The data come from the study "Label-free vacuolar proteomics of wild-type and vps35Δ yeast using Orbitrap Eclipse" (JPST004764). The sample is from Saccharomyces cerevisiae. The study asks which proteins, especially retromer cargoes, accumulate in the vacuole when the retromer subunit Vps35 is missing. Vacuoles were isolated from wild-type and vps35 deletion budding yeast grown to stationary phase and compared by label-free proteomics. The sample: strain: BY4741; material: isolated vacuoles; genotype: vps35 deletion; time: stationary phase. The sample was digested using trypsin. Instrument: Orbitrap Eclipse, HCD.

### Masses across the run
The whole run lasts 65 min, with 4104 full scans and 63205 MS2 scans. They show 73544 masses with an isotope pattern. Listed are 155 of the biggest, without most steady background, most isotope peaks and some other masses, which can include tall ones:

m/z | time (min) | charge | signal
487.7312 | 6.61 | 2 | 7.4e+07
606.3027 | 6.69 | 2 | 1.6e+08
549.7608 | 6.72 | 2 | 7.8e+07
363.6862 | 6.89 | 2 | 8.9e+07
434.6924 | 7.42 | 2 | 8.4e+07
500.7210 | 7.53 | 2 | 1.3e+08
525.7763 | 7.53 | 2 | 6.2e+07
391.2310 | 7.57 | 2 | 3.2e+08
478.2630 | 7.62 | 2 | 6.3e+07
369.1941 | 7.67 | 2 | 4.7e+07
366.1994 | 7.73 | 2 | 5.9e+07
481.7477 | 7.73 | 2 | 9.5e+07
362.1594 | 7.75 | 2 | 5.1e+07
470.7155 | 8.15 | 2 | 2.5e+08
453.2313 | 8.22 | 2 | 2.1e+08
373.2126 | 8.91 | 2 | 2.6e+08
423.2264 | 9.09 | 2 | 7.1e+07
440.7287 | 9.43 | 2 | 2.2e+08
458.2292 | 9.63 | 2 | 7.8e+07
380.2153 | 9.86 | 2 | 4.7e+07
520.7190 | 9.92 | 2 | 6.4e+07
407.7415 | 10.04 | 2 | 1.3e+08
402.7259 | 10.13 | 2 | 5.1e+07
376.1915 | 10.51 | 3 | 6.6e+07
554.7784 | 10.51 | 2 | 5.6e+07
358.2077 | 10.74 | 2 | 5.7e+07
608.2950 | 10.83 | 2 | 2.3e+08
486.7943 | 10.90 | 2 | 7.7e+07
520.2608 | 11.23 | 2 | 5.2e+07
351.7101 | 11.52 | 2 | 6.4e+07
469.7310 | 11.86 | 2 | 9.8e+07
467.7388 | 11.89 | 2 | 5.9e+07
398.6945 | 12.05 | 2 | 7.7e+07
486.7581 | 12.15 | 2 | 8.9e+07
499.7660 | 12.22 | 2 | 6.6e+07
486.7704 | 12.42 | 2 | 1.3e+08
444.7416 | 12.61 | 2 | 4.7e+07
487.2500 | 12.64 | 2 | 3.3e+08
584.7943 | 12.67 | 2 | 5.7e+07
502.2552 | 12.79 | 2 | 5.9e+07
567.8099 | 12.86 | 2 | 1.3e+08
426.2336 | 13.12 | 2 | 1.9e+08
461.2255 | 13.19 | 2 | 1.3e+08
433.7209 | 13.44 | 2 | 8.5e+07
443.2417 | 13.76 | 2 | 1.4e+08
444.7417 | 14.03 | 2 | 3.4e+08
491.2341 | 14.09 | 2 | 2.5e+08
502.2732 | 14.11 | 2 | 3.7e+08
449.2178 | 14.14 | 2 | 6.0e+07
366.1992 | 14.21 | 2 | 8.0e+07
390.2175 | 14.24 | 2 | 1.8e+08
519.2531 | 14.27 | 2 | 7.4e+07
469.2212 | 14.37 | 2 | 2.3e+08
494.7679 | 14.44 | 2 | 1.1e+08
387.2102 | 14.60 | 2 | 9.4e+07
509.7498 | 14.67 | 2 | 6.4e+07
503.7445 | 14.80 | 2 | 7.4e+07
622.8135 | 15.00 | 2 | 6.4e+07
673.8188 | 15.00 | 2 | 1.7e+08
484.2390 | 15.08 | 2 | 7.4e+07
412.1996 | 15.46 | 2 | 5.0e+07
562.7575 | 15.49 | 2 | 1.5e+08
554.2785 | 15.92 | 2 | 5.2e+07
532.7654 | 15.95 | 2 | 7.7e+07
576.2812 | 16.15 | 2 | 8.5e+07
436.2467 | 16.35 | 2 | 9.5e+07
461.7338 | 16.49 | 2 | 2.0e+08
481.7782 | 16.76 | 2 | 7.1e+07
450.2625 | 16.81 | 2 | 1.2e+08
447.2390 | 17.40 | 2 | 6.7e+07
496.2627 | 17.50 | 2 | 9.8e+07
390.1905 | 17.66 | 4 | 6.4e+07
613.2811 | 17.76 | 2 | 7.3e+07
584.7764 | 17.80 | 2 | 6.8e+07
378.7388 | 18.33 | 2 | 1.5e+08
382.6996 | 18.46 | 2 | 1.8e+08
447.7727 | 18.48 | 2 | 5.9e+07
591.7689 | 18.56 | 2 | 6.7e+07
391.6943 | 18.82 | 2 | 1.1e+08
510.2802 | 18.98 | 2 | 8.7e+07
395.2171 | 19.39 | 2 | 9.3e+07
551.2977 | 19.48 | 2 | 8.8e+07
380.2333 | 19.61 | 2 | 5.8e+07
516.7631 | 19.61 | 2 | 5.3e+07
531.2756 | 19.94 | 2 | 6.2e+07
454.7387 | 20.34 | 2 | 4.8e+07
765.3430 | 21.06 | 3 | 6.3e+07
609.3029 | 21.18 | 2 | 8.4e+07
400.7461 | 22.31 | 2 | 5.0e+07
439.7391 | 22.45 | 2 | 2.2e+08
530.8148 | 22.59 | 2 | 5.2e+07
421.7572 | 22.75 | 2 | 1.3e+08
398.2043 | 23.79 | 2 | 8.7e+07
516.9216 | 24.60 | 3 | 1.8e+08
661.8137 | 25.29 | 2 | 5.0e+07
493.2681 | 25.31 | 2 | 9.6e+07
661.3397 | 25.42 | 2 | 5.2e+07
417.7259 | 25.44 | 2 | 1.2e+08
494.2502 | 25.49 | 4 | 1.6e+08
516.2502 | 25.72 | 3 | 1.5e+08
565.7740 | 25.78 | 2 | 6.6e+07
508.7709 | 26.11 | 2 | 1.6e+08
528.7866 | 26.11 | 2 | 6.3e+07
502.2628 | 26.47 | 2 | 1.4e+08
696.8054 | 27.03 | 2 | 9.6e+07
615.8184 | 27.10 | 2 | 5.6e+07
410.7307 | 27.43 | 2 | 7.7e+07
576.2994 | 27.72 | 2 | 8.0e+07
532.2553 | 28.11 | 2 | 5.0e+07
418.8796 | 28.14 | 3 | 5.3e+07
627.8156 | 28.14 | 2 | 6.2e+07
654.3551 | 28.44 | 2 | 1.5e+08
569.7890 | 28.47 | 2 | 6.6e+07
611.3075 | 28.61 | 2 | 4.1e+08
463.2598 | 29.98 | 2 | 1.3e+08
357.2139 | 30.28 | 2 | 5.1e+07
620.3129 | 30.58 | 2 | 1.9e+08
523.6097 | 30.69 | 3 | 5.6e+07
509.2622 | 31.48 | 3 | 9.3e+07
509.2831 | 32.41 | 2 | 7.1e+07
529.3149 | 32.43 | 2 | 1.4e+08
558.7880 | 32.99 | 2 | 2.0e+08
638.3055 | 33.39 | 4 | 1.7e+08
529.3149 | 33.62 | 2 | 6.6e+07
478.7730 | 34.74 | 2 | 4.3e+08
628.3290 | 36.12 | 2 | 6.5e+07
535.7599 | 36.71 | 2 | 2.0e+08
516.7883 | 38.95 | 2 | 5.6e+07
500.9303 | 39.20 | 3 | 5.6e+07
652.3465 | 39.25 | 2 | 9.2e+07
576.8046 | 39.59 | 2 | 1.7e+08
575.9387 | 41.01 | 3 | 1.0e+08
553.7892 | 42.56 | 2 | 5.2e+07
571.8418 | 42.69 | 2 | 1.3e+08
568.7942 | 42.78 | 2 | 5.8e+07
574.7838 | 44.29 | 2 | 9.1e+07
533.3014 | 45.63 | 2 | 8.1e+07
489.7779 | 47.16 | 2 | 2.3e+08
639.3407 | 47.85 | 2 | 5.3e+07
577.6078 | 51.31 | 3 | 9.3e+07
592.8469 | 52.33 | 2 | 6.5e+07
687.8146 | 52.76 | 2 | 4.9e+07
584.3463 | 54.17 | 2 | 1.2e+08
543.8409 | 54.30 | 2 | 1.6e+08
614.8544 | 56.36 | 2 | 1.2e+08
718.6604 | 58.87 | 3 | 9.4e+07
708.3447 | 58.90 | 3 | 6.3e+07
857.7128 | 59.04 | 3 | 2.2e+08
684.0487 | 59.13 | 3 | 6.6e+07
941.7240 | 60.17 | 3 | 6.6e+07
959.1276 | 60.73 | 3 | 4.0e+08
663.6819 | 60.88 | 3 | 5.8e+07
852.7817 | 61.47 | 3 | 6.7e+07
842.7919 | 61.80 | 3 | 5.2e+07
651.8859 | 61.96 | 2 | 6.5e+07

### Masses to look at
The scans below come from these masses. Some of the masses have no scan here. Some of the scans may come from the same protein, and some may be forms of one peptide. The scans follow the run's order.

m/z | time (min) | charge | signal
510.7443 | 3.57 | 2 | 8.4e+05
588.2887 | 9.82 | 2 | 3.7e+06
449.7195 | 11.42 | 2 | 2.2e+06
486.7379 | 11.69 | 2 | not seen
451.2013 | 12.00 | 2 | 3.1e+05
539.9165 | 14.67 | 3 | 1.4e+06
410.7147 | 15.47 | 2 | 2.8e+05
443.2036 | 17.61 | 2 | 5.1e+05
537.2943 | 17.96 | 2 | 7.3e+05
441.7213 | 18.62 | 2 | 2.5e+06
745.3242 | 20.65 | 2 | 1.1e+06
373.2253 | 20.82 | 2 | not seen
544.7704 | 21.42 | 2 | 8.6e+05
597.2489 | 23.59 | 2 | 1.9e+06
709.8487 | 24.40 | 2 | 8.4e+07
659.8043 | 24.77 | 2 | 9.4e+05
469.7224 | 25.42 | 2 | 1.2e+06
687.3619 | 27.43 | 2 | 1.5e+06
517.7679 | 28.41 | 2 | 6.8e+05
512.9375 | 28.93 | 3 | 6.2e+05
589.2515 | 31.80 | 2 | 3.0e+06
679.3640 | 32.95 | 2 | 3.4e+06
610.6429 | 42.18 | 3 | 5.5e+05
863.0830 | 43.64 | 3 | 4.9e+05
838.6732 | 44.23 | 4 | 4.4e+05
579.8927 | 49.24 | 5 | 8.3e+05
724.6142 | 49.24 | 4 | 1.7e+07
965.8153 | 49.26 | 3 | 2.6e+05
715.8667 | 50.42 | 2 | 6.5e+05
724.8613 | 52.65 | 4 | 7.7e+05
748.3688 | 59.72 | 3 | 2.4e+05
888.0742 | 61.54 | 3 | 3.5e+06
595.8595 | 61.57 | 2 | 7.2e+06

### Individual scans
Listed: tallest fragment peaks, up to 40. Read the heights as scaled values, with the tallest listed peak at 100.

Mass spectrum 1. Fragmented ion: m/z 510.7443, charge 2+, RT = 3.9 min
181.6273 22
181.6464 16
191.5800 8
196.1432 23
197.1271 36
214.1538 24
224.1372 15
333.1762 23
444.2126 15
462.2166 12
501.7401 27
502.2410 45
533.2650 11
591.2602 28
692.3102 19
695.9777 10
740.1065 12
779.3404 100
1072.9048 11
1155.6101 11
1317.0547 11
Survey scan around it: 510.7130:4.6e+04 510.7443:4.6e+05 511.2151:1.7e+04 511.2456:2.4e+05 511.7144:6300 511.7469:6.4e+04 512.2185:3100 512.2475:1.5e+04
First choice: QISTEEGEK
Confidence: 99%
Protein: GTP-binding protein YPT6 (YPT6, Q99260)
Identified fragments: 333.1762 (y3); 462.2166 (y4); 591.2602 (y5); 692.3102 (y6); 779.3404 (y7); 444.2126 (y4-H2O); 224.1372 (b2-H2O); 214.1538 (a2); 501.7401 (precursor-H2O²⁺)

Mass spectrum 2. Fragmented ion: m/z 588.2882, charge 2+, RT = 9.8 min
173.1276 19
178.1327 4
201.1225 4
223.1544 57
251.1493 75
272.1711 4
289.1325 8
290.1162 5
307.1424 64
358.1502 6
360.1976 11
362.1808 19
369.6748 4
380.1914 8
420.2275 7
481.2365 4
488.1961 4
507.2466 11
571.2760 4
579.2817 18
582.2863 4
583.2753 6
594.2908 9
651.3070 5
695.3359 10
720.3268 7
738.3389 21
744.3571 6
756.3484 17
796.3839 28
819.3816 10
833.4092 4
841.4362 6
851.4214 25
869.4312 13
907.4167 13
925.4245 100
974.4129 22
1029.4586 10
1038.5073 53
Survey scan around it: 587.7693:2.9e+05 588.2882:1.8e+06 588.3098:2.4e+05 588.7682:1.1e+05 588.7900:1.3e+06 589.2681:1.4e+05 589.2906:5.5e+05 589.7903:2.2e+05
First choice: HLETTSSIC(cam)K
Confidence: 99%
Protein: Sorting nexin MVP1 (MVP1, P40959)
Identified fragments: 307.1424 (y2); 420.2275 (y3); 594.2908 (y5); 695.3359 (y6); 796.3839 (y7); 925.4245 (y8); 1038.5073 (y9); 251.1493 (b2); 380.1914 (b3); 481.2365 (b4); 582.2863 (b5); 756.3484 (b7); 869.4312 (b8); 1029.4586 (b9); 290.1162 (y2-NH3); 289.1325 (y5-NH3²⁺); 907.4167 (y8-H2O); 362.1808 (b3-H2O); 651.3070 (b6-H2O); 738.3389 (b7-H2O); 369.6748 (b7-H2O²⁺); 851.4214 (b8-H2O); 223.1544 (a2); 841.4362 (a8); 579.2817 (precursor-H2O²⁺); 173.1276 (int(SI-CO)); 201.1225 (int(SI))

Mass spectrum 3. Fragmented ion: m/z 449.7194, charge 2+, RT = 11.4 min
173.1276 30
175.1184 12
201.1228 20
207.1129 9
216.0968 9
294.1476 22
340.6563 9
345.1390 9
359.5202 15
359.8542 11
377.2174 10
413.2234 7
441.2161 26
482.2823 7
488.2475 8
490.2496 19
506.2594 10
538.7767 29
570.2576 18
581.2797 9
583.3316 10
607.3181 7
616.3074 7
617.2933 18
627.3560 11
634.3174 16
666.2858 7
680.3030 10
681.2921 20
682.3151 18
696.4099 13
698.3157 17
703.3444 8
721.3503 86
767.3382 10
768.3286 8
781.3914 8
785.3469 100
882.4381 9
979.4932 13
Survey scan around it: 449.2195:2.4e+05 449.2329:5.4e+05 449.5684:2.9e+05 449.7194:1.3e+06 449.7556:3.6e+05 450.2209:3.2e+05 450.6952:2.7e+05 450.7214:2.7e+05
First choice: ISQEFM(ox)K
Confidence: 99%
Protein: Sorting nexin MVP1 (MVP1, P40959)
Identified fragments: 294.1476 (y2); 441.2161 (y3); 570.2576 (y4); 698.3157 (y5); 785.3469 (y6); 201.1228 (b2); 377.2174 (y3-CH4SO); 506.2594 (y4-CH4SO); 634.3174 (y5-CH4SO); 680.3030 (y5-H2O); 681.2921 (y5-NH3); 340.6563 (y5-H2O²⁺); 721.3503 (y6-CH4SO); 767.3382 (y6-H2O); 768.3286 (y6-NH3); 173.1276 (a2); 216.0968 (int(SQ)); 345.1390 (int(SQE))
Another precursor seems to contribute: TAPPPTVTGPHDR, 3+, precursor 449.23. Ions: 175.1184 (y1); 581.2797 (y5); 781.3914 (y7); 882.4381 (y8); 979.4932 (y9)

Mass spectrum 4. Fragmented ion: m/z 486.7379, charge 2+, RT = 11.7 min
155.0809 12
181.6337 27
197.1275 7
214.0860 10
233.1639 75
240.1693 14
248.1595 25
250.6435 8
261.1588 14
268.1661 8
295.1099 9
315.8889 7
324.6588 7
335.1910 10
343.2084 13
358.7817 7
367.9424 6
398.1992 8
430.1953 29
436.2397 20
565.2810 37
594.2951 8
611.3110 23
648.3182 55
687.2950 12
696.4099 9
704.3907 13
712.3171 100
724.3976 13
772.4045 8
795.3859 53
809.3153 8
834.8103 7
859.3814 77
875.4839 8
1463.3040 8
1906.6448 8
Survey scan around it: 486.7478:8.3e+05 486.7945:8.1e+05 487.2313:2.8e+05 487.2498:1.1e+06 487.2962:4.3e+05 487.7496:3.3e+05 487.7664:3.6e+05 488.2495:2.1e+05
First choice: IFM(ox)ETSTK
Confidence: 99%
Protein: GTP-binding protein YPT6 (YPT6, Q99260)
Identified fragments: 248.1595 (y2); 335.1910 (y3); 436.2397 (y4); 565.2810 (y5); 712.3171 (y6); 859.3814 (y7); 430.1953 (y7²⁺); 261.1588 (b2); 648.3182 (y6-CH4SO); 795.3859 (y7-CH4SO); 398.1992 (y7-CH4SO²⁺); 233.1639 (a2); 295.1099 (int(FM(ox)))

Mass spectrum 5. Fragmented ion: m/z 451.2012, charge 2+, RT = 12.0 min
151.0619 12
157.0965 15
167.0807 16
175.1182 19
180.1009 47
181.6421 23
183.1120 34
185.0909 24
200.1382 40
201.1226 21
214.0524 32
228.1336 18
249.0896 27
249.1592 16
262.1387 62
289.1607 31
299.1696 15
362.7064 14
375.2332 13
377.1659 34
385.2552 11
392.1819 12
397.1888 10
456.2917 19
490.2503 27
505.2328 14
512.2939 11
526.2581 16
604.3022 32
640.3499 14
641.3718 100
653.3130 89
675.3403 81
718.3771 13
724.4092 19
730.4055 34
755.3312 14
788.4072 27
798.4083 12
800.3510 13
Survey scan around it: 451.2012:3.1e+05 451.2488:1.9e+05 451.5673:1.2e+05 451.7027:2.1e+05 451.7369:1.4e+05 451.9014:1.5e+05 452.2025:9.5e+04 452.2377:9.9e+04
First choice: TM(ox)YLDDK
Confidence: 99%
Protein: GTP-binding protein YPT6 (YPT6, Q99260)
Identified fragments: 262.1387 (y2); 377.1659 (y3); 490.2503 (y4); 653.3130 (y5); 800.3510 (y6); 249.0896 (b2); 185.0909 (b2-CH4SO); 392.1819 (int(YLD))

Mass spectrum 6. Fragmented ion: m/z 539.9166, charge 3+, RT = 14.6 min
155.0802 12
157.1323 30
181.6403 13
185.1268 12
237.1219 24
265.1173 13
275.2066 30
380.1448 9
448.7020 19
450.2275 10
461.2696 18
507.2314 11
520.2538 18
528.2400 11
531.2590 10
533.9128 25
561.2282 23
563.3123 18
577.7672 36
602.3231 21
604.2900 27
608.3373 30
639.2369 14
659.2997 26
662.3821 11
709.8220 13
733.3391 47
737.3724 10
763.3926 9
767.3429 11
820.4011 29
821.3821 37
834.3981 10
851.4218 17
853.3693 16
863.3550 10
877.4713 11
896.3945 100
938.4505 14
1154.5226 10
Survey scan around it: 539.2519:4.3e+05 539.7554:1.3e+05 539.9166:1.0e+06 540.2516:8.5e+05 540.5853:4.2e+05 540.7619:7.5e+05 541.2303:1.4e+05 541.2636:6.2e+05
First choice: QATYDTSNEFADKK
Confidence: 99%
Protein: Sorting nexin MVP1 (MVP1, P40959)
Identified fragments: 275.2066 (y2); 461.2696 (y4); 608.3373 (y5); 737.3724 (y6); 851.4218 (y7); 938.4505 (y8); 520.2538 (y9²⁺); 1154.5226 (y10); 577.7672 (y10²⁺); 659.2997 (y11²⁺); 709.8220 (y12²⁺); 834.3981 (y7-NH3); 561.2282 (b5-H2O); 863.3550 (b8-H2O); 533.9128 (precursor-H2O³⁺); 380.1448 (int(TYD))

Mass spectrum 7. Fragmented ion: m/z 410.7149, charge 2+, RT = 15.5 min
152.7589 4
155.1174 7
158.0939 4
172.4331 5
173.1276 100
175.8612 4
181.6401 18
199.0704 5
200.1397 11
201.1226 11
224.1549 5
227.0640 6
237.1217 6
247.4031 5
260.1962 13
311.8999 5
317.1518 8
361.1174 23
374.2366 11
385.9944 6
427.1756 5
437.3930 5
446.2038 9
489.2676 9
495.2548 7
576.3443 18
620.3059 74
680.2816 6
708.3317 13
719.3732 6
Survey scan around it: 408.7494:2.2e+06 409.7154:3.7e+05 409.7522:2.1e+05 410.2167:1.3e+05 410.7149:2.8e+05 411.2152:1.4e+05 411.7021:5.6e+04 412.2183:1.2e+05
First choice: TVMDNIK
Confidence: 99%
Protein: General transcription and DNA repair factor IIH subunit TFB1 (TFB1, P32776)
Identified fragments: 260.1962 (y2); 374.2366 (y3); 489.2676 (y4); 620.3059 (y5); 719.3732 (y6); 201.1226 (b2); 173.1276 (a2); 361.1174 (int(MDN))

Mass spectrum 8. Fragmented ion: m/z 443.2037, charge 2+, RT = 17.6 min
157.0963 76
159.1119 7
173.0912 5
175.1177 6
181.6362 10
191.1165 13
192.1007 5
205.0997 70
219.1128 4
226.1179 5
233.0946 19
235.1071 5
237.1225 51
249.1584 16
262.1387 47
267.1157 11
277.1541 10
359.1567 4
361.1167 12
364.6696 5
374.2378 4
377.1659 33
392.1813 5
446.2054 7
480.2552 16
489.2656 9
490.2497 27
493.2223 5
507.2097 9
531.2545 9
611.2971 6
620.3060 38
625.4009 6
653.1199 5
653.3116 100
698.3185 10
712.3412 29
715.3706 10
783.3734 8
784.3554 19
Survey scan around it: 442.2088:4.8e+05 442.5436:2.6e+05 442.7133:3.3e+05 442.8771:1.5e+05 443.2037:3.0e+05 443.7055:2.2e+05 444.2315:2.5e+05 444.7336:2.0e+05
Relative to scan 5, the neutral mass is about 15.99 Da lighter. Shared peaks include that scan's y2, y3, y4 and y5. Moved by the same mass: that scan's b2 to 233.0946, y6 to 784.3554.
First choice: TMYLDDK
Confidence: 99%
Protein: GTP-binding protein YPT6 (YPT6, Q99260)
Identified fragments: 262.1387 (y2); 377.1659 (y3); 490.2497 (y4); 653.3116 (y5); 784.3554 (y6); 233.0946 (b2); 359.1567 (y3-H2O); 205.0997 (a2); 249.1584 (int(YL-CO)); 277.1541 (int(YL)); 392.1813 (int(YLD)); 507.2097 (int(YLDD))

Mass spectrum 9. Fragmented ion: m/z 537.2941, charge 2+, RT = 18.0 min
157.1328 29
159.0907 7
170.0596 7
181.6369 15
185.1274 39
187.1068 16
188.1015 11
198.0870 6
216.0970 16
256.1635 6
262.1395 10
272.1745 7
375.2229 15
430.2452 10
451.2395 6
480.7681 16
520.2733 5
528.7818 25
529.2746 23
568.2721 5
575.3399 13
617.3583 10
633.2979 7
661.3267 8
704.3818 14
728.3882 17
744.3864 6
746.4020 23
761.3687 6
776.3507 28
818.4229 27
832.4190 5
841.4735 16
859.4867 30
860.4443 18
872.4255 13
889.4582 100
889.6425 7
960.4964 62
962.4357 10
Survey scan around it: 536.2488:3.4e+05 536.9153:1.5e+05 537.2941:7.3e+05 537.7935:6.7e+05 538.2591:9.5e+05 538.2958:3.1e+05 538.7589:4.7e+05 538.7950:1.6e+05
First choice: IAANETVIDK
Confidence: 99%
Protein: Sorting nexin MVP1 (MVP1, P40959)
Identified fragments: 262.1395 (y2); 375.2229 (y3); 575.3399 (y5); 704.3818 (y6); 818.4229 (y7); 889.4582 (y8); 960.4964 (y9); 185.1274 (b2); 256.1635 (b3); 872.4255 (y8-NH3); 157.1328 (a2); 528.7818 (precursor-NH3²⁺)

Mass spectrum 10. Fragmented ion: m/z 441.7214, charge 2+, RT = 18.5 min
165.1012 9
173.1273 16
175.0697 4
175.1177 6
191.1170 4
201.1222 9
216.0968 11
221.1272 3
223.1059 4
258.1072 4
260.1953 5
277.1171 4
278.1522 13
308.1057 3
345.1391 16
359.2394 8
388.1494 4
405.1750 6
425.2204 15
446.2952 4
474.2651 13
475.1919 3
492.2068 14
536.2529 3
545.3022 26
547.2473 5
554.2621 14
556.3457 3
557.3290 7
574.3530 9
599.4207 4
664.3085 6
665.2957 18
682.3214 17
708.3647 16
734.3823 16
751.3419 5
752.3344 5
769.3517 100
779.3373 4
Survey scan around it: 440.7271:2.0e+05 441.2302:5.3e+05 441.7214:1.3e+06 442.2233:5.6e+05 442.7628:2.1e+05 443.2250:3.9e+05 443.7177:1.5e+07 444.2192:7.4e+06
Relative to scan 3, the neutral mass is about 16.00 Da lighter. Recurring here: scan 3's b2. Shifted by that mass: scan 3's y2 to 278.1522, y3 to 425.2204, y4 to 554.2621, y5 to 682.3214, y6 to 769.3517.
First choice: ISQEFMK
Confidence: 99%
Protein: Sorting nexin MVP1 (MVP1, P40959)
Identified fragments: 278.1522 (y2); 425.2204 (y3); 554.2621 (y4); 682.3214 (y5); 769.3517 (y6); 201.1222 (b2); 536.2529 (y4-H2O); 664.3085 (y5-H2O); 665.2957 (y5-NH3); 751.3419 (y6-H2O); 173.1273 (a2); 216.0968 (int(SQ)); 258.1072 (int(QE)); 277.1171 (int(EF)); 345.1391 (int(SQE)); 405.1750 (int(QEF)); 492.2068 (int(SQEF))

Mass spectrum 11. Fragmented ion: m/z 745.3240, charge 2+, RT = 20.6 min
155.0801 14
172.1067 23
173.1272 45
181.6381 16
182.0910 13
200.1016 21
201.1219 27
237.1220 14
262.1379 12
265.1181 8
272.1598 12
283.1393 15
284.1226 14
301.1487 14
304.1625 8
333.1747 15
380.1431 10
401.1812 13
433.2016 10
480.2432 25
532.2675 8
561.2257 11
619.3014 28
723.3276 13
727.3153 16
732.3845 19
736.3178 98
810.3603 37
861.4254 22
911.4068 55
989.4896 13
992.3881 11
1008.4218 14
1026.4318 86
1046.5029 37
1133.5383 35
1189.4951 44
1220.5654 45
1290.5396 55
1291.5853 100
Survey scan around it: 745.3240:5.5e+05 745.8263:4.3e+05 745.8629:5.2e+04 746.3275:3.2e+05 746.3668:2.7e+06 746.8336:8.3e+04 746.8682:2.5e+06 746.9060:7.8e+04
Against scan 6, the neutral mass is about 128.09 Da lighter. Moved by the same mass: scan 6's y4 to 333.1747 (y3 here), y5 to 480.2432 (y4 here), y7 to 723.3276 (y6 here), y8 to 810.3603 (y7 here), y10 to 1026.4318 (y9 here).
First choice: QATYDTSNEFADK
Confidence: 99%
Protein: Sorting nexin MVP1 (MVP1, P40959)
Identified fragments: 262.1379 (y2); 333.1747 (y3); 480.2432 (y4); 723.3276 (y6); 810.3603 (y7); 911.4068 (y8); 1026.4318 (y9); 1189.4951 (y10); 1290.5396 (y11); 200.1016 (b2); 301.1487 (b3); 1008.4218 (y9-H2O); 182.0910 (b2-H2O); 283.1393 (b3-H2O); 284.1226 (b3-NH3); 561.2257 (b5-H2O); 992.3881 (b9-H2O); 172.1067 (a2); 736.3178 (precursor-H2O²⁺); 237.1220 (int(TY-CO)); 265.1181 (int(TY)); 380.1431 (int(TYD))

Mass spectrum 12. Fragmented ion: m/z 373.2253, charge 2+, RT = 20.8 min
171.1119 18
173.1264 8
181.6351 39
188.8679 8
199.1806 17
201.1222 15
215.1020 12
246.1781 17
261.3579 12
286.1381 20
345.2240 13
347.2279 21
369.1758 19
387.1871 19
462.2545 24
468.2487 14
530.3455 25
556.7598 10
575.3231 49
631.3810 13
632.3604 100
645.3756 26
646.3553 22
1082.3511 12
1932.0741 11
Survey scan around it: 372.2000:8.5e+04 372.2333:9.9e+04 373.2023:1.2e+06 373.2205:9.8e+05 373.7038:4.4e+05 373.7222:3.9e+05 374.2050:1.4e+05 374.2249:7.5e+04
First choice: LGIDTVK
Confidence: 98%
Protein: Vacuolar serine-type carboxypeptidase ATG42 (ATG42, P38109)
Identified fragments: 246.1781 (y2); 347.2279 (y3); 462.2545 (y4); 632.3604 (y6); 171.1119 (b2); 286.1381 (int(GID)); 387.1871 (int(GIDT))

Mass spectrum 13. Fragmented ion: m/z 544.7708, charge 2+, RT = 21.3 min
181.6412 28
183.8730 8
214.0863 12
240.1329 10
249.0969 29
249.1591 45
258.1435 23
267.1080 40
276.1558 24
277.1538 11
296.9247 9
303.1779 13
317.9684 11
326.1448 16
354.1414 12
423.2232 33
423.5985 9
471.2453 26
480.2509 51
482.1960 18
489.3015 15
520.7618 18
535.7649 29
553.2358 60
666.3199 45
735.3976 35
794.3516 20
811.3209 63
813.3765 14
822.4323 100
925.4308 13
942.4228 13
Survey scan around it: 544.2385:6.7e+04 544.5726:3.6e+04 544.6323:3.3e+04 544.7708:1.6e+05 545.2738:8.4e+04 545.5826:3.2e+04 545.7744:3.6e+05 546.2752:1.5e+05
First choice: (ac)-SHSGAAIFEK
Confidence: 99%
Protein: General transcription and DNA repair factor IIH subunit TFB1 (TFB1, P32776)
Identified fragments: 276.1558 (y2); 423.2232 (y3); 735.3976 (y7); 822.4323 (y8); 480.2509 (y9²⁺); 267.1080 (b2); 354.1414 (b3); 482.1960 (b5); 553.2358 (b6); 666.3199 (b7); 813.3765 (b8); 942.4228 (b9); 258.1435 (y2-H2O); 471.2453 (y9-H2O²⁺); 249.0969 (b2-H2O); 326.1448 (a3); 535.7649 (precursor-H2O²⁺)

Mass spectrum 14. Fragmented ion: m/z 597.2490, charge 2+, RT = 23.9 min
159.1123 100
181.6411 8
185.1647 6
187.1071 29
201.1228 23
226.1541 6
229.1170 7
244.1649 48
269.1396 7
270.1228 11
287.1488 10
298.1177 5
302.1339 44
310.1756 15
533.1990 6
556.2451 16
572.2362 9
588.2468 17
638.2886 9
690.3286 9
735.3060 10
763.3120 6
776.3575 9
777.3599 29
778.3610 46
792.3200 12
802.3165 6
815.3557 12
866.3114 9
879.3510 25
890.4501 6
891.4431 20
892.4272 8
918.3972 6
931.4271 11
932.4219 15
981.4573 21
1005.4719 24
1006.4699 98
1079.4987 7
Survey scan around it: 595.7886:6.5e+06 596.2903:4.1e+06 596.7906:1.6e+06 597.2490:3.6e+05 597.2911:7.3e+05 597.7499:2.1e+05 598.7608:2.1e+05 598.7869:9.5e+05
First choice: QWSGYM(ox)DYK
Confidence: 90%
Protein: Vacuolar serine-type carboxypeptidase ATG42 (ATG42, P38109)
Identified fragments: 310.1756 (y2); 572.2362 (y4); 735.3060 (y5); 792.3200 (y6); 879.3510 (y7); 815.3557 (y7-CH4SO); 298.1177 (b2-NH3); 866.3114 (b7-H2O); 287.1488 (a2); 588.2468 (precursor-H2O²⁺)

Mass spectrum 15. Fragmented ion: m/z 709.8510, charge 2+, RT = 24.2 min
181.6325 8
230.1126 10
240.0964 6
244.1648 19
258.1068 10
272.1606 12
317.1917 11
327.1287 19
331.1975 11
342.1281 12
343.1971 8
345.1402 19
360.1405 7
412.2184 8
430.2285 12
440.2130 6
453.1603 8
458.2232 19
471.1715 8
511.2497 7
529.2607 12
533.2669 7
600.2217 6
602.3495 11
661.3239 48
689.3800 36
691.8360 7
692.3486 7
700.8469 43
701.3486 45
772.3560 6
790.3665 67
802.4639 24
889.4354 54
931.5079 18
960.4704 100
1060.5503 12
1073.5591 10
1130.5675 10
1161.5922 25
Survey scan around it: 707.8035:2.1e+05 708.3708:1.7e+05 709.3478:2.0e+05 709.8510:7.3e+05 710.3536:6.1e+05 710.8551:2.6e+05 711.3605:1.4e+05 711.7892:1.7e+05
First choice: QETEEISGTLSPK
Confidence: 99%
Protein: Sorting nexin MVP1 (MVP1, P40959)
Identified fragments: 244.1648 (y2); 331.1975 (y3); 602.3495 (y6); 689.3800 (y7); 802.4639 (y8); 931.5079 (y9); 1060.5503 (y10); 1161.5922 (y11); 258.1068 (b2); 240.0964 (b2-H2O); 342.1281 (b3-NH3); 471.1715 (b4-NH3); 230.1126 (a2); 700.8469 (precursor-H2O²⁺); 272.1606 (int(GTL)); 360.1405 (int(ETE)); 701.3486 (precursor-H2O²⁺+i)

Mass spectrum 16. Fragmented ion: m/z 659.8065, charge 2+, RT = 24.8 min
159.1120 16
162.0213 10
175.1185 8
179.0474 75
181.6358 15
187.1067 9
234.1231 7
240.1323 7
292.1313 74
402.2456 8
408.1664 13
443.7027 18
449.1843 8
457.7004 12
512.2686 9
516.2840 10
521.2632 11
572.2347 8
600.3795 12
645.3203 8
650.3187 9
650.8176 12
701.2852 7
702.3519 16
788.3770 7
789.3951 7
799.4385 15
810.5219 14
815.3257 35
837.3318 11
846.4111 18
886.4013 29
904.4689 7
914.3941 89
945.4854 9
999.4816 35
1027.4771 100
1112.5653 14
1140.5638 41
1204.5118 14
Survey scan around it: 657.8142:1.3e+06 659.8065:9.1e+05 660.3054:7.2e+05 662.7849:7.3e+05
First choice: NERGDENVILC(cam)
Confidence: 99%
Protein: GTP-binding protein YPT6 (YPT6, Q99260)
Identified fragments: 179.0474 (y1); 292.1313 (y2); 572.2347 (b5); 701.2852 (b6); 815.3257 (b7); 408.1664 (b7²⁺); 914.3941 (b8); 457.7004 (b8²⁺); 1027.4771 (b9); 1140.5638 (b10); 449.1843 (b8-NH3²⁺); 886.4013 (a8); 999.4816 (a9); 1112.5653 (a10)

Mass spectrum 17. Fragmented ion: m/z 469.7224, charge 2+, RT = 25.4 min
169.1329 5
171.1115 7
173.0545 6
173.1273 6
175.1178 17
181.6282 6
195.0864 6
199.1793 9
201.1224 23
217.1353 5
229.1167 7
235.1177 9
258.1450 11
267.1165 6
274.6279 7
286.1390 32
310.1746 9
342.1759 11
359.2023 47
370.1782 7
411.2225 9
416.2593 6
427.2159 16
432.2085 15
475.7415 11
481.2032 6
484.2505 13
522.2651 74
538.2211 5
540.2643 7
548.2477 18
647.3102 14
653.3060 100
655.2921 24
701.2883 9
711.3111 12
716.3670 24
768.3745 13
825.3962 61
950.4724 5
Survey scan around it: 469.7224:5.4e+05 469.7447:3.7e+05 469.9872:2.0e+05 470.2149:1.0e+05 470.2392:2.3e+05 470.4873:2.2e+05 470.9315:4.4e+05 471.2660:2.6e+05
First choice: DGLMYPSR
Confidence: 99%
Protein: UDP-N-acetylglucosamine--dolichyl-phosphate N-acetylglucosaminephosphotransferase (ALG7, P07286)
Identified fragments: 175.1178 (y1); 359.2023 (y3); 522.2651 (y4); 653.3060 (y5); 173.0545 (b2); 286.1390 (b3); 342.1759 (y3-NH3); 258.1450 (a3); 171.1115 (int(GL))

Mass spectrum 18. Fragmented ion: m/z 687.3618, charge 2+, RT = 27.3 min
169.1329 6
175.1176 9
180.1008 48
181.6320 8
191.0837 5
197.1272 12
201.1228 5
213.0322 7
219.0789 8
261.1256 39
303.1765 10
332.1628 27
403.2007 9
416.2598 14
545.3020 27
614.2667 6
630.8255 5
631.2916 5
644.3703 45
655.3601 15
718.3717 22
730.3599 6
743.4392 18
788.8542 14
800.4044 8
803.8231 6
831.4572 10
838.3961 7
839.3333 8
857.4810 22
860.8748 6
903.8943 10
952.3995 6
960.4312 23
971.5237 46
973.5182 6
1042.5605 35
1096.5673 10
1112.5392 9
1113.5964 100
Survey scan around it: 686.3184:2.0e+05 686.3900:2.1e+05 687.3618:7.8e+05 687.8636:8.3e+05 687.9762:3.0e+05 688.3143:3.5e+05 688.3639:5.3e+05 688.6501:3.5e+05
First choice: IM(ox)AANNVVELQR
Confidence: 99%
Protein: Sorting nexin MVP1 (MVP1, P40959)
Identified fragments: 175.1176 (y1); 303.1765 (y2); 416.2598 (y3); 545.3020 (y4); 644.3703 (y5); 743.4392 (y6); 857.4810 (y7); 971.5237 (y8); 1042.5605 (y9); 1113.5964 (y10); 630.8255 (y11²⁺); 261.1256 (b2); 332.1628 (b3); 403.2007 (b4); 730.3599 (b7); 1096.5673 (y10-NH3); 197.1272 (b2-CH4SO); 655.3601 (precursor-CH4SO²⁺); 191.0837 (int(M(ox)A-CO)); 219.0789 (int(M(ox)A))

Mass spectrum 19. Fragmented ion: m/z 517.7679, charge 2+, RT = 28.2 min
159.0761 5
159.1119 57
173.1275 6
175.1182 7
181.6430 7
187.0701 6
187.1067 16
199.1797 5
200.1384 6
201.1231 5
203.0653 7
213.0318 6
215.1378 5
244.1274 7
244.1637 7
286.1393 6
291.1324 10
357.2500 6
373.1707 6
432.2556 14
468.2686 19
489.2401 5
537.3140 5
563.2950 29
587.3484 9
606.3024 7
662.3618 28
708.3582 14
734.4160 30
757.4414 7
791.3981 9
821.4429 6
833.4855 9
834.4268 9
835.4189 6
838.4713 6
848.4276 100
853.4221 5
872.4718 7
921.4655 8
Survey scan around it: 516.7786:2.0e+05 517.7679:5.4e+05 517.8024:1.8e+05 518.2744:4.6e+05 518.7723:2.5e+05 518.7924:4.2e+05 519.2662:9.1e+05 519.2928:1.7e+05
First choice: SVGEVMSIGR
Confidence: 99%
Protein: Multifunctional protein URA2 (URA2, P07259)
Identified fragments: 175.1182 (y1); 432.2556 (y4); 563.2950 (y5); 662.3618 (y6); 791.3981 (y7); 848.4276 (y8); 187.1067 (b2); 244.1274 (b3); 373.1707 (b4); 159.1119 (a2); 159.0761 (int(GE-CO)); 173.1275 (int(SI-CO)); 187.0701 (int(GE)); 201.1231 (int(SI)); 286.1393 (int(VGE))

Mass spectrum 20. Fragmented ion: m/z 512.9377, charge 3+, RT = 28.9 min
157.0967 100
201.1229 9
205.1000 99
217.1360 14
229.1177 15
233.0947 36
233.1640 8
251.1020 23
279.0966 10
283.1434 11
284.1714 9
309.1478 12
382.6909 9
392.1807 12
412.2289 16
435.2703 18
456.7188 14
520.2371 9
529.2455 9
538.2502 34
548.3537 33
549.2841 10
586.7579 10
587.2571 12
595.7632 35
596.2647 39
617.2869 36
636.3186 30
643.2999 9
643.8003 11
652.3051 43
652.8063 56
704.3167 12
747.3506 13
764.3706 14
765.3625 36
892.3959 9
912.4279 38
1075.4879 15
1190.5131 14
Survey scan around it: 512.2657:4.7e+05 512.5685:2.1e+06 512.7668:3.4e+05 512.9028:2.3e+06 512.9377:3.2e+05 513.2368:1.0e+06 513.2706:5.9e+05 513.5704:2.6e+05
First choice: HLIALPSTSPSEER
Confidence: 90%
Protein: Sorting nexin MVP1 (MVP1, P40959)
Identified fragments: 520.2371 (y4); 617.2869 (y5); 309.1478 (y5²⁺); 704.3167 (y6); 892.3959 (y8); 435.2703 (b4); 548.3537 (b5)

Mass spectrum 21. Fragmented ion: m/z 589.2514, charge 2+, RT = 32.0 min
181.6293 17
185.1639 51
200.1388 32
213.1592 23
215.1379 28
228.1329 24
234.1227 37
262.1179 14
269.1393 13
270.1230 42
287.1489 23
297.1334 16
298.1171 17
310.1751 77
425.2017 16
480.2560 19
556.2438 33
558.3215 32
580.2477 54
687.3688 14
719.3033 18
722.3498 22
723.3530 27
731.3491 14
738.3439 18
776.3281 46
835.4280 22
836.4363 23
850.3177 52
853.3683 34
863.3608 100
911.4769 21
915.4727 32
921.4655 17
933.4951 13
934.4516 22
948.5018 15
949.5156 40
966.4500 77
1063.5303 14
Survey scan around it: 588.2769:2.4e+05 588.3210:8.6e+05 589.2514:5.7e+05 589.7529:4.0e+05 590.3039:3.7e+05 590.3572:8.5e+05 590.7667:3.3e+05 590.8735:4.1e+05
Against scan 14, this peptide measures about 16.00 Da lighter. Shared peaks include that scan's y2. Shifted by that mass: that scan's y4 to 556.2438, y5 to 719.3033, y6 to 776.3281, y7 to 863.3608.
First choice: QWSGYMDYK
Confidence: 99%
Protein: Vacuolar serine-type carboxypeptidase ATG42 (ATG42, P38109)
Identified fragments: 310.1751 (y2); 425.2017 (y3); 556.2438 (y4); 719.3033 (y5); 776.3281 (y6); 863.3608 (y7); 297.1334 (b2-H2O); 298.1171 (b2-NH3); 850.3177 (b7-H2O); 287.1489 (a2); 580.2477 (precursor-H2O²⁺)

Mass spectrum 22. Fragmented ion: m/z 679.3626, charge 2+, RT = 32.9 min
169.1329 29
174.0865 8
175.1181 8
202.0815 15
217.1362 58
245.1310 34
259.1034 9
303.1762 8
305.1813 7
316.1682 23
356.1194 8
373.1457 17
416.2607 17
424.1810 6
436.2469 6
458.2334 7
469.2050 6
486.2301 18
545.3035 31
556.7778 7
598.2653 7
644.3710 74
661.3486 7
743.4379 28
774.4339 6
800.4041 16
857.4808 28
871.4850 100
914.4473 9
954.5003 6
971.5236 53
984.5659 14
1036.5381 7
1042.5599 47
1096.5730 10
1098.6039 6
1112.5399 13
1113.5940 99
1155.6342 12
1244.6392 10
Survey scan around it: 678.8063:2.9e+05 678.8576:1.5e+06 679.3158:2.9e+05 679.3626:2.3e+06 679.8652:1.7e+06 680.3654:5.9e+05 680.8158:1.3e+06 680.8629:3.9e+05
Compared with scan 18, this peptide measures about 16.00 Da lighter. Recurring here: that scan's y3, y4, y5, y6, y7, y8, y9 and y10. Shifted by that mass: scan 18's b2 to 245.1310, b3 to 316.1682.
First choice: IMAANNVVELQR
Confidence: 99%
Protein: Sorting nexin MVP1 (MVP1, P40959)
Identified fragments: 175.1181 (y1); 303.1762 (y2); 416.2607 (y3); 545.3035 (y4); 644.3710 (y5); 743.4379 (y6); 857.4808 (y7); 971.5236 (y8); 1042.5599 (y9); 1113.5940 (y10); 1244.6392 (y11); 245.1310 (b2); 316.1682 (b3); 954.5003 (y8-NH3); 1096.5730 (y10-NH3); 598.2653 (b6-NH3); 217.1362 (a2)

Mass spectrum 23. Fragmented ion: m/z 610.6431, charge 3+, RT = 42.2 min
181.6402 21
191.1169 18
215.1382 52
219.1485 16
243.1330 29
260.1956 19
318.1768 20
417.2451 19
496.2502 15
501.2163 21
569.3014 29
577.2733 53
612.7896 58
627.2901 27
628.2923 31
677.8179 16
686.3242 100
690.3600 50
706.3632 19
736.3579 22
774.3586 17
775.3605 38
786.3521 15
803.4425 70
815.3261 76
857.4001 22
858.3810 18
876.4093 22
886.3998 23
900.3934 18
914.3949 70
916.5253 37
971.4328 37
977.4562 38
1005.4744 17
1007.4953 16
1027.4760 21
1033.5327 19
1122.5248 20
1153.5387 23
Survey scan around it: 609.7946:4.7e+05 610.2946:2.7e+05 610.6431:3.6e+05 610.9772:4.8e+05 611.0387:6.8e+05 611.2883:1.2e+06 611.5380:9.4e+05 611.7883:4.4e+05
Compared with scan 16, the neutral mass is about 511.31 Da heavier. Shared peaks include that scan's b7, b8 and b9. Moved by the same mass: scan 16's y1 to 690.3600 (y6 here), y2 to 803.4425 (y7 here).
First choice: NERGDENVILC(cam)IVGNK
Confidence: 90%
Protein: GTP-binding protein YPT6 (YPT6, Q99260)
Identified fragments: 318.1768 (y3); 417.2451 (y4); 690.3600 (y6); 803.4425 (y7); 916.5253 (y8); 815.3261 (b7); 914.3949 (b8); 1027.4760 (b9); 886.3998 (a8)

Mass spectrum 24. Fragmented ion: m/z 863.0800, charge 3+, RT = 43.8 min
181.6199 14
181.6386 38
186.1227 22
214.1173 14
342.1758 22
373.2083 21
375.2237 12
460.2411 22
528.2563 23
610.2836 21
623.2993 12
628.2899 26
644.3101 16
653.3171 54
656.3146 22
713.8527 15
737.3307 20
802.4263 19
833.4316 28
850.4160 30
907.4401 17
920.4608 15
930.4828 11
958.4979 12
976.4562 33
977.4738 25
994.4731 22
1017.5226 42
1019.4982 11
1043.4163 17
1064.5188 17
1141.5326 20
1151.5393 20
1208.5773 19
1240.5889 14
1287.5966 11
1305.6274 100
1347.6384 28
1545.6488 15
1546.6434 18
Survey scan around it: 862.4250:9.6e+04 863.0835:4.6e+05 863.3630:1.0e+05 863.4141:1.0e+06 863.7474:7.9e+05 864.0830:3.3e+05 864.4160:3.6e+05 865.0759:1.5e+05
First choice: HNNVNSALGSFVDNTSQANELEVK
Confidence: 90%
Protein: General transcription and DNA repair factor IIH subunit TFB1 (TFB1, P32776)
Identified fragments: 375.2237 (y3); 802.4263 (y7); 930.4828 (y8); 1017.5226 (y9); 1347.6384 (y12); 737.3307 (b7); 850.4160 (b8); 907.4401 (b9); 994.4731 (b10); 1141.5326 (b11); 1240.5889 (b12); 976.4562 (b10-H2O)

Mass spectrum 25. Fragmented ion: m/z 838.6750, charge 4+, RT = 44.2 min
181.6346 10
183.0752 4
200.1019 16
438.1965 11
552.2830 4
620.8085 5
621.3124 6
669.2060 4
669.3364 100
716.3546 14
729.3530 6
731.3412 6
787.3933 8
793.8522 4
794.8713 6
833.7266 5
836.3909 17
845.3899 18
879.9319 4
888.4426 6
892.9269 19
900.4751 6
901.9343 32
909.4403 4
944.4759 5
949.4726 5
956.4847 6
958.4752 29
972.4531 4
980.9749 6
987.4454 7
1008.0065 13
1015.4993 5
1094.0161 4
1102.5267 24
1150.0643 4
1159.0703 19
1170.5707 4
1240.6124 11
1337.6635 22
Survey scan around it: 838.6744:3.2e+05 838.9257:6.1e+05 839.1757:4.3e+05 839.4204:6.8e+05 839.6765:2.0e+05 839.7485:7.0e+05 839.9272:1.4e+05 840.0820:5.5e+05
First choice: VVSEHVENAGVHSGDATLIVPPQDLAPETVDR
Confidence: 90%
Protein: Multifunctional protein URA2 (URA2, P07259)
Identified fragments: 716.3546 (y6); 787.3933 (y7); 900.4751 (y8); 1015.4993 (y9); 1240.6124 (y11); 620.8085 (y11²⁺); 1337.6635 (y12); 669.3364 (y12²⁺); 794.8713 (b16²⁺); 845.3899 (b17²⁺); 901.9343 (b18²⁺); 958.4752 (b19²⁺); 1008.0065 (b20²⁺); 836.3909 (b17-H2O²⁺); 892.9269 (b18-H2O²⁺); 949.4726 (b19-H2O²⁺); 438.1965 (int(PPQD)); 621.3124 (y11²⁺+i)

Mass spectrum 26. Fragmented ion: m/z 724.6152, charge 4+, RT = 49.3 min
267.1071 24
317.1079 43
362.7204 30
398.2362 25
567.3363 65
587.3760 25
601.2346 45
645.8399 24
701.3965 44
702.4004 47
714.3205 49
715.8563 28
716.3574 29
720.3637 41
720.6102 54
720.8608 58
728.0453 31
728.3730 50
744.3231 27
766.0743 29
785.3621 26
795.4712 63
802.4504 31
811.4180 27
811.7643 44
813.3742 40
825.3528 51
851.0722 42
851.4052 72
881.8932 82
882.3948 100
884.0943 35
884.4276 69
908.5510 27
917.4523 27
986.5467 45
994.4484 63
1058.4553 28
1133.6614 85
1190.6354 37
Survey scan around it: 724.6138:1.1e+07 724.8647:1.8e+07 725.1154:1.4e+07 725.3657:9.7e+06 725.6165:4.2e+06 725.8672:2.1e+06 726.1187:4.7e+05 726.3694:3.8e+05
First choice: SNDFHIAGESYAGHYIPQIAHEIVVK
Confidence: 99%
Protein: Vacuolar serine-type carboxypeptidase ATG42 (ATG42, P38109)
Identified fragments: 587.3760 (y5); 362.7204 (y6²⁺); 795.4712 (y7); 398.2362 (y7²⁺); 908.5510 (y8); 1133.6614 (y10); 567.3363 (y10²⁺); 802.4504 (y14²⁺); 728.0453 (y20³⁺); 811.4180 (y22³⁺); 317.1079 (b3); 601.2346 (b5); 714.3205 (b6); 785.3621 (b7); 1058.4553 (b10); 825.3528 (b15²⁺); 881.8932 (b16²⁺); 994.4484 (b18²⁺); 813.3742 (b22³⁺); 851.0722 (b23³⁺); 884.0943 (b24³⁺); 720.3637 (precursor-NH3⁴⁺); 267.1071 (int(HE)); 720.6102 (precursor-NH3⁴⁺+i); 720.8608 (precursor-NH3⁴⁺+2i); 728.3730 (y20³⁺+i); 851.4052 (b23³⁺+i); 882.3948 (b16²⁺+i); 884.4276 (b24³⁺+i)

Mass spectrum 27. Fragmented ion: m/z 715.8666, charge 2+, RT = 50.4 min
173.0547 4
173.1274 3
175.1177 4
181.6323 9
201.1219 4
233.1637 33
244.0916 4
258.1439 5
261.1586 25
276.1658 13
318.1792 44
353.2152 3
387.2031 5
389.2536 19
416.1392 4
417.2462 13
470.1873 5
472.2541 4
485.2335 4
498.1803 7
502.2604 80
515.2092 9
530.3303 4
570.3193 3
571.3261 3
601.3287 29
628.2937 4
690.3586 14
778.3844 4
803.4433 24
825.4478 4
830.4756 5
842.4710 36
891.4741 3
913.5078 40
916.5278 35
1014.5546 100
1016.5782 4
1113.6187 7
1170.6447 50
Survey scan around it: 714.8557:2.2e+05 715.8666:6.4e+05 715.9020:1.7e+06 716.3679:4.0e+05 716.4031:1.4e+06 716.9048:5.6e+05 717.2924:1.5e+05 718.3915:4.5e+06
Compared with scan 23, this peptide measures about 399.19 Da lighter. Shared peaks include that scan's y3, y4, y6, y7 and y8. Moved by the same mass: that scan's b7 to 416.1392 (b4 here), b8 to 515.2092 (b5 here), b9 to 628.2937 (b6 here).
First choice: GDENVILC(cam)IVGNK
Confidence: 99%
Protein: GTP-binding protein YPT6 (YPT6, Q99260)
Identified fragments: 261.1586 (y2); 318.1792 (y3); 417.2462 (y4); 530.3303 (y5); 690.3586 (y6); 803.4433 (y7); 916.5278 (y8); 173.0547 (b2); 416.1392 (b4); 515.2092 (b5); 628.2937 (b6); 498.1803 (b5-NH3); 387.2031 (int(ILC(cam)))

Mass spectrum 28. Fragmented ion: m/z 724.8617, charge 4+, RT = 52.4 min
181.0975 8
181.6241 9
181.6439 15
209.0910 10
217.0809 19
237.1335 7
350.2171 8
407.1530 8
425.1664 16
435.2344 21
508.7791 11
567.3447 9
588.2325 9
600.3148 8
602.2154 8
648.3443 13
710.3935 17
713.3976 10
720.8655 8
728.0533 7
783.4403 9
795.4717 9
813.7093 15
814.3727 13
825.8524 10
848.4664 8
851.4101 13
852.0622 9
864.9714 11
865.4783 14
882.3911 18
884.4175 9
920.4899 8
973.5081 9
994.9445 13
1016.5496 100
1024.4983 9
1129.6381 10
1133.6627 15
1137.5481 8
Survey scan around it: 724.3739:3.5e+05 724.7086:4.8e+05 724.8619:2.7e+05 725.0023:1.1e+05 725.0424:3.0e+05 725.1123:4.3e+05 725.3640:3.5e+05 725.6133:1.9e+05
Against scan 26, the neutral mass is about 0.99 Da heavier. Recurring here: scan 26's y7, y10, y10²⁺ and y20³⁺. Moved by the same mass, divided by the ion's charge: that scan's b5 to 602.2154, b15²⁺ to 825.8524, b16²⁺ to 882.3911, b18²⁺ to 994.9445, b22³⁺ to 813.7093.
First choice: SN(deam)DFHIAGESYAGHYIPQIAHEIVVK
Confidence: 60%
Protein: Vacuolar serine-type carboxypeptidase ATG42 (ATG42, P38109), if the peptide is right
Identified fragments: 795.4717 (y7); 1133.6627 (y10); 567.3447 (y10²⁺); 728.0533 (y20³⁺); 602.2154 (b5); 825.8524 (b15²⁺); 882.3911 (b16²⁺); 994.9445 (b18²⁺); 813.7093 (b22³⁺); 851.4101 (b23³⁺); 884.4175 (b24³⁺)

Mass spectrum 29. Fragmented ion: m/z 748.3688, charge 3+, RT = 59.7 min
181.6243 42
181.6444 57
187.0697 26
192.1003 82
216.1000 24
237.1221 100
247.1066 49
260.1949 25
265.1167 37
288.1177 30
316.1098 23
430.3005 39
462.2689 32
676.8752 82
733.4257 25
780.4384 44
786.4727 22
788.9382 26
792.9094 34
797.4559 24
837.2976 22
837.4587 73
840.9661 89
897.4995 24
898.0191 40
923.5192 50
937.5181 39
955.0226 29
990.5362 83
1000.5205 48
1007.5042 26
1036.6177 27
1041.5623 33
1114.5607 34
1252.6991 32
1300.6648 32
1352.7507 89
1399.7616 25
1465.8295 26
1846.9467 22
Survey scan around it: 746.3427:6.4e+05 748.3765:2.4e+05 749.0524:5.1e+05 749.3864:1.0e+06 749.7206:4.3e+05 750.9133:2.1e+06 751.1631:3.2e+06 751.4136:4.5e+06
First choice: ETGEELGQVK(cm)NYGPFTFLR
Confidence: 40%
Protein: Vacuolar serine-type carboxypeptidase ATG42 (ATG42, P38109), if the peptide is right
Identified fragments: 780.4384 (y6); 837.4587 (y7); 1000.5205 (y8); 1114.5607 (y9); 1300.6648 (y10); 792.9094 (y13²⁺); 288.1177 (b3)

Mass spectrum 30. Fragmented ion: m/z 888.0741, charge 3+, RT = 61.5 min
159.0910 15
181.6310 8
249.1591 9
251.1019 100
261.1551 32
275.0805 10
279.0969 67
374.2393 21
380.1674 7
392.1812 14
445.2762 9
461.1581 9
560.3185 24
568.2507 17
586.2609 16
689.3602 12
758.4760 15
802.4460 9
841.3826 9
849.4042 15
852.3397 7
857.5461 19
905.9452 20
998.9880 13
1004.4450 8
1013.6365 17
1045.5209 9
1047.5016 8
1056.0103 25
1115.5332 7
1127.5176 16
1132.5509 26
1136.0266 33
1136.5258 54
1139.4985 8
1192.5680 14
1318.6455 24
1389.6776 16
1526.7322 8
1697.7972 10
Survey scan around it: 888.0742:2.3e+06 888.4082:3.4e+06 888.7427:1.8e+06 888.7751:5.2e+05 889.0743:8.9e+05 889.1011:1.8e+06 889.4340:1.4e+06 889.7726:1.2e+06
First choice: DYIC(cam)NWLGNHAWSNELEWINK
Confidence: 99%
Protein: Vacuolar serine-type carboxypeptidase ATG42 (ATG42, P38109)
Identified fragments: 261.1551 (y2); 374.2393 (y3); 560.3185 (y4); 689.3602 (y5); 802.4460 (y6); 1045.5209 (y8); 1132.5509 (y9); 1318.6455 (y10); 1389.6776 (y11); 1526.7322 (y12); 1697.7972 (y14); 849.4042 (y14²⁺); 905.9452 (y15²⁺); 998.9880 (y16²⁺); 1056.0103 (y17²⁺); 1136.0266 (y18²⁺); 1192.5680 (y19²⁺); 279.0969 (b2); 392.1812 (b3); 852.3397 (b6); 1115.5332 (y9-NH3); 1047.5016 (y17-NH3²⁺); 1127.5176 (y18-NH3²⁺); 251.1019 (a2); 275.0805 (int(C(cam)N)); 380.1674 (int(GNHA)); 461.1581 (int(C(cam)NW)); 159.0910 (Imm-W); 1136.5258 (y18²⁺+i)

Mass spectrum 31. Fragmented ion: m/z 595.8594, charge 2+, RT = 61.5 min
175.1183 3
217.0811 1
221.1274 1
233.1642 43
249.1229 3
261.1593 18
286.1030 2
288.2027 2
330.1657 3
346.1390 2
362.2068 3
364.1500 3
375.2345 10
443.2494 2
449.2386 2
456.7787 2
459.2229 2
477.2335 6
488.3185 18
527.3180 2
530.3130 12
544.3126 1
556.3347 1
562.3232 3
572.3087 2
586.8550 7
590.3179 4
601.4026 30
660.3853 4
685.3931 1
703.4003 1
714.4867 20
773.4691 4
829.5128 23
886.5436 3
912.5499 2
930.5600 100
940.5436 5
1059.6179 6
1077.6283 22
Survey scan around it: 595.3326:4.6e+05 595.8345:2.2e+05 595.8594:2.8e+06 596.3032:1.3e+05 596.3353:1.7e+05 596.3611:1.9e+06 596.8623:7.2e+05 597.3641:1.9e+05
First choice: IFTDILLSLR
Confidence: 99%
Protein: Sorting nexin MVP1 (MVP1, P40959)
Identified fragments: 175.1183 (y1); 288.2027 (y2); 375.2345 (y3); 488.3185 (y4); 601.4026 (y5); 714.4867 (y6); 829.5128 (y7); 930.5600 (y8); 1077.6283 (y9); 261.1593 (b2); 362.2068 (b3); 477.2335 (b4); 590.3179 (b5); 703.4003 (b6); 912.5499 (y8-H2O); 456.7787 (y8-H2O²⁺); 1059.6179 (y9-H2O); 530.3130 (y9-H2O²⁺); 459.2229 (b4-H2O); 572.3087 (b5-H2O); 685.3931 (b6-H2O); 233.1642 (a2); 449.2386 (a4); 562.3232 (a5); 586.8550 (precursor-H2O²⁺); 217.0811 (int(TD)); 221.1274 (int(FT-CO)); 249.1229 (int(FT)); 330.1657 (int(TDI)); 346.1390 (int(FTD-H2O)); 364.1500 (int(FTD)); 443.2494 (int(TDIL))

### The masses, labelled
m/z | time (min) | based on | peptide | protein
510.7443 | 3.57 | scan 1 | QISTEEGEK | YPT6
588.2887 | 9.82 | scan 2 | HLETTSSIC(cam)K | MVP1
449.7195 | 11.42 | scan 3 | ISQEFM(ox)K | MVP1
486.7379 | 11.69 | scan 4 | IFM(ox)ETSTK | YPT6
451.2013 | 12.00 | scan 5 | TM(ox)YLDDK | YPT6
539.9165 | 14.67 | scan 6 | QATYDTSNEFADKK | MVP1
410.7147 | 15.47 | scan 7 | TVMDNIK | TFB1
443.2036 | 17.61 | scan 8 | TMYLDDK | YPT6
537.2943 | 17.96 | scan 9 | IAANETVIDK | MVP1
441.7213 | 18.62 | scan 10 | ISQEFMK | MVP1
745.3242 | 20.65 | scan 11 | QATYDTSNEFADK | MVP1
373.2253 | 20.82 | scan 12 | LGIDTVK | ATG42
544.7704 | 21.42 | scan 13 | (ac)-SHSGAAIFEK | TFB1
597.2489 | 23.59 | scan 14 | QWSGYM(ox)DYK | ATG42
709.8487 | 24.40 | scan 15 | QETEEISGTLSPK | MVP1
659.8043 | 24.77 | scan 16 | NERGDENVILC(cam) | YPT6
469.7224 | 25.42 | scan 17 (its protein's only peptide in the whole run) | DGLMYPSR | ALG7 (rests on one peptide)
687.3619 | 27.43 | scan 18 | IM(ox)AANNVVELQR | MVP1
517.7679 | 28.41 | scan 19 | SVGEVMSIGR | URA2
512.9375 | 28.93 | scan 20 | HLIALPSTSPSEER | MVP1
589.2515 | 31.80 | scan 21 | QWSGYMDYK | ATG42
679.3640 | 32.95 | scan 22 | IMAANNVVELQR | MVP1
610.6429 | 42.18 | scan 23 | NERGDENVILC(cam)IVGNK | YPT6
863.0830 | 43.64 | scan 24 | HNNVNSALGSFVDNTSQANELEVK | TFB1
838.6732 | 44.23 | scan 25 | VVSEHVENAGVHSGDATLIVPPQDLAPETVDR | URA2
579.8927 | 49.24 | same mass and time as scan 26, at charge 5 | SNDFHIAGESYAGHYIPQIAHEIVVK | ATG42
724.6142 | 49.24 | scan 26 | SNDFHIAGESYAGHYIPQIAHEIVVK | ATG42
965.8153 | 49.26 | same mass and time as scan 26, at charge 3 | SNDFHIAGESYAGHYIPQIAHEIVVK | ATG42
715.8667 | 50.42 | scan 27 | GDENVILC(cam)IVGNK | YPT6
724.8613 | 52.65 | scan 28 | SN(deam)DFHIAGESYAGHYIPQIAHEIVVK (uncertain) | ATG42, if the peptide is right
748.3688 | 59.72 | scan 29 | ETGEELGQVK(cm)NYGPFTFLR (only a guess) | ATG42, if the peptide is right
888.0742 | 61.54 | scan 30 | DYIC(cam)NWLGNHAWSNELEWINK | ATG42
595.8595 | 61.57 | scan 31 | IFTDILLSLR | MVP1

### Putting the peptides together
- Scans 1, 4, 5, 8, 16, 23 and 27: 6 peptides of GTP-binding protein YPT6 (YPT6, Q99260). These scans cover residues 51-57, 110-125, 133-141 and 150-157 of its 215 residues.
- Scans 2, 3, 6, 9, 10, 11, 15, 18, 20, 22 and 31: 9 peptides of Sorting nexin MVP1 (MVP1, P40959). These scans cover residues 89-98, 154-167, 252-272, 356-378, 381-390 and 398-409 of its 511 residues.
- Scans 7, 13 and 24: 3 peptides of General transcription and DNA repair factor IIH subunit TFB1 (TFB1, P32776). These scans cover residues 2-11, 95-101 and 516-539 of its 642 residues.
- Scans 12, 14, 21, 26 and 30: 4 peptides of Vacuolar serine-type carboxypeptidase ATG42 (ATG42, P38109). These scans cover residues 86-101, 210-235 and 415-435 of its 508 residues. Scans 28 and 29 may belong here too.
- Scans 19 and 25: 2 peptides of Multifunctional protein URA2 (URA2, P07259). These scans cover residues 805-814 and 1197-1228 of its 2214 residues.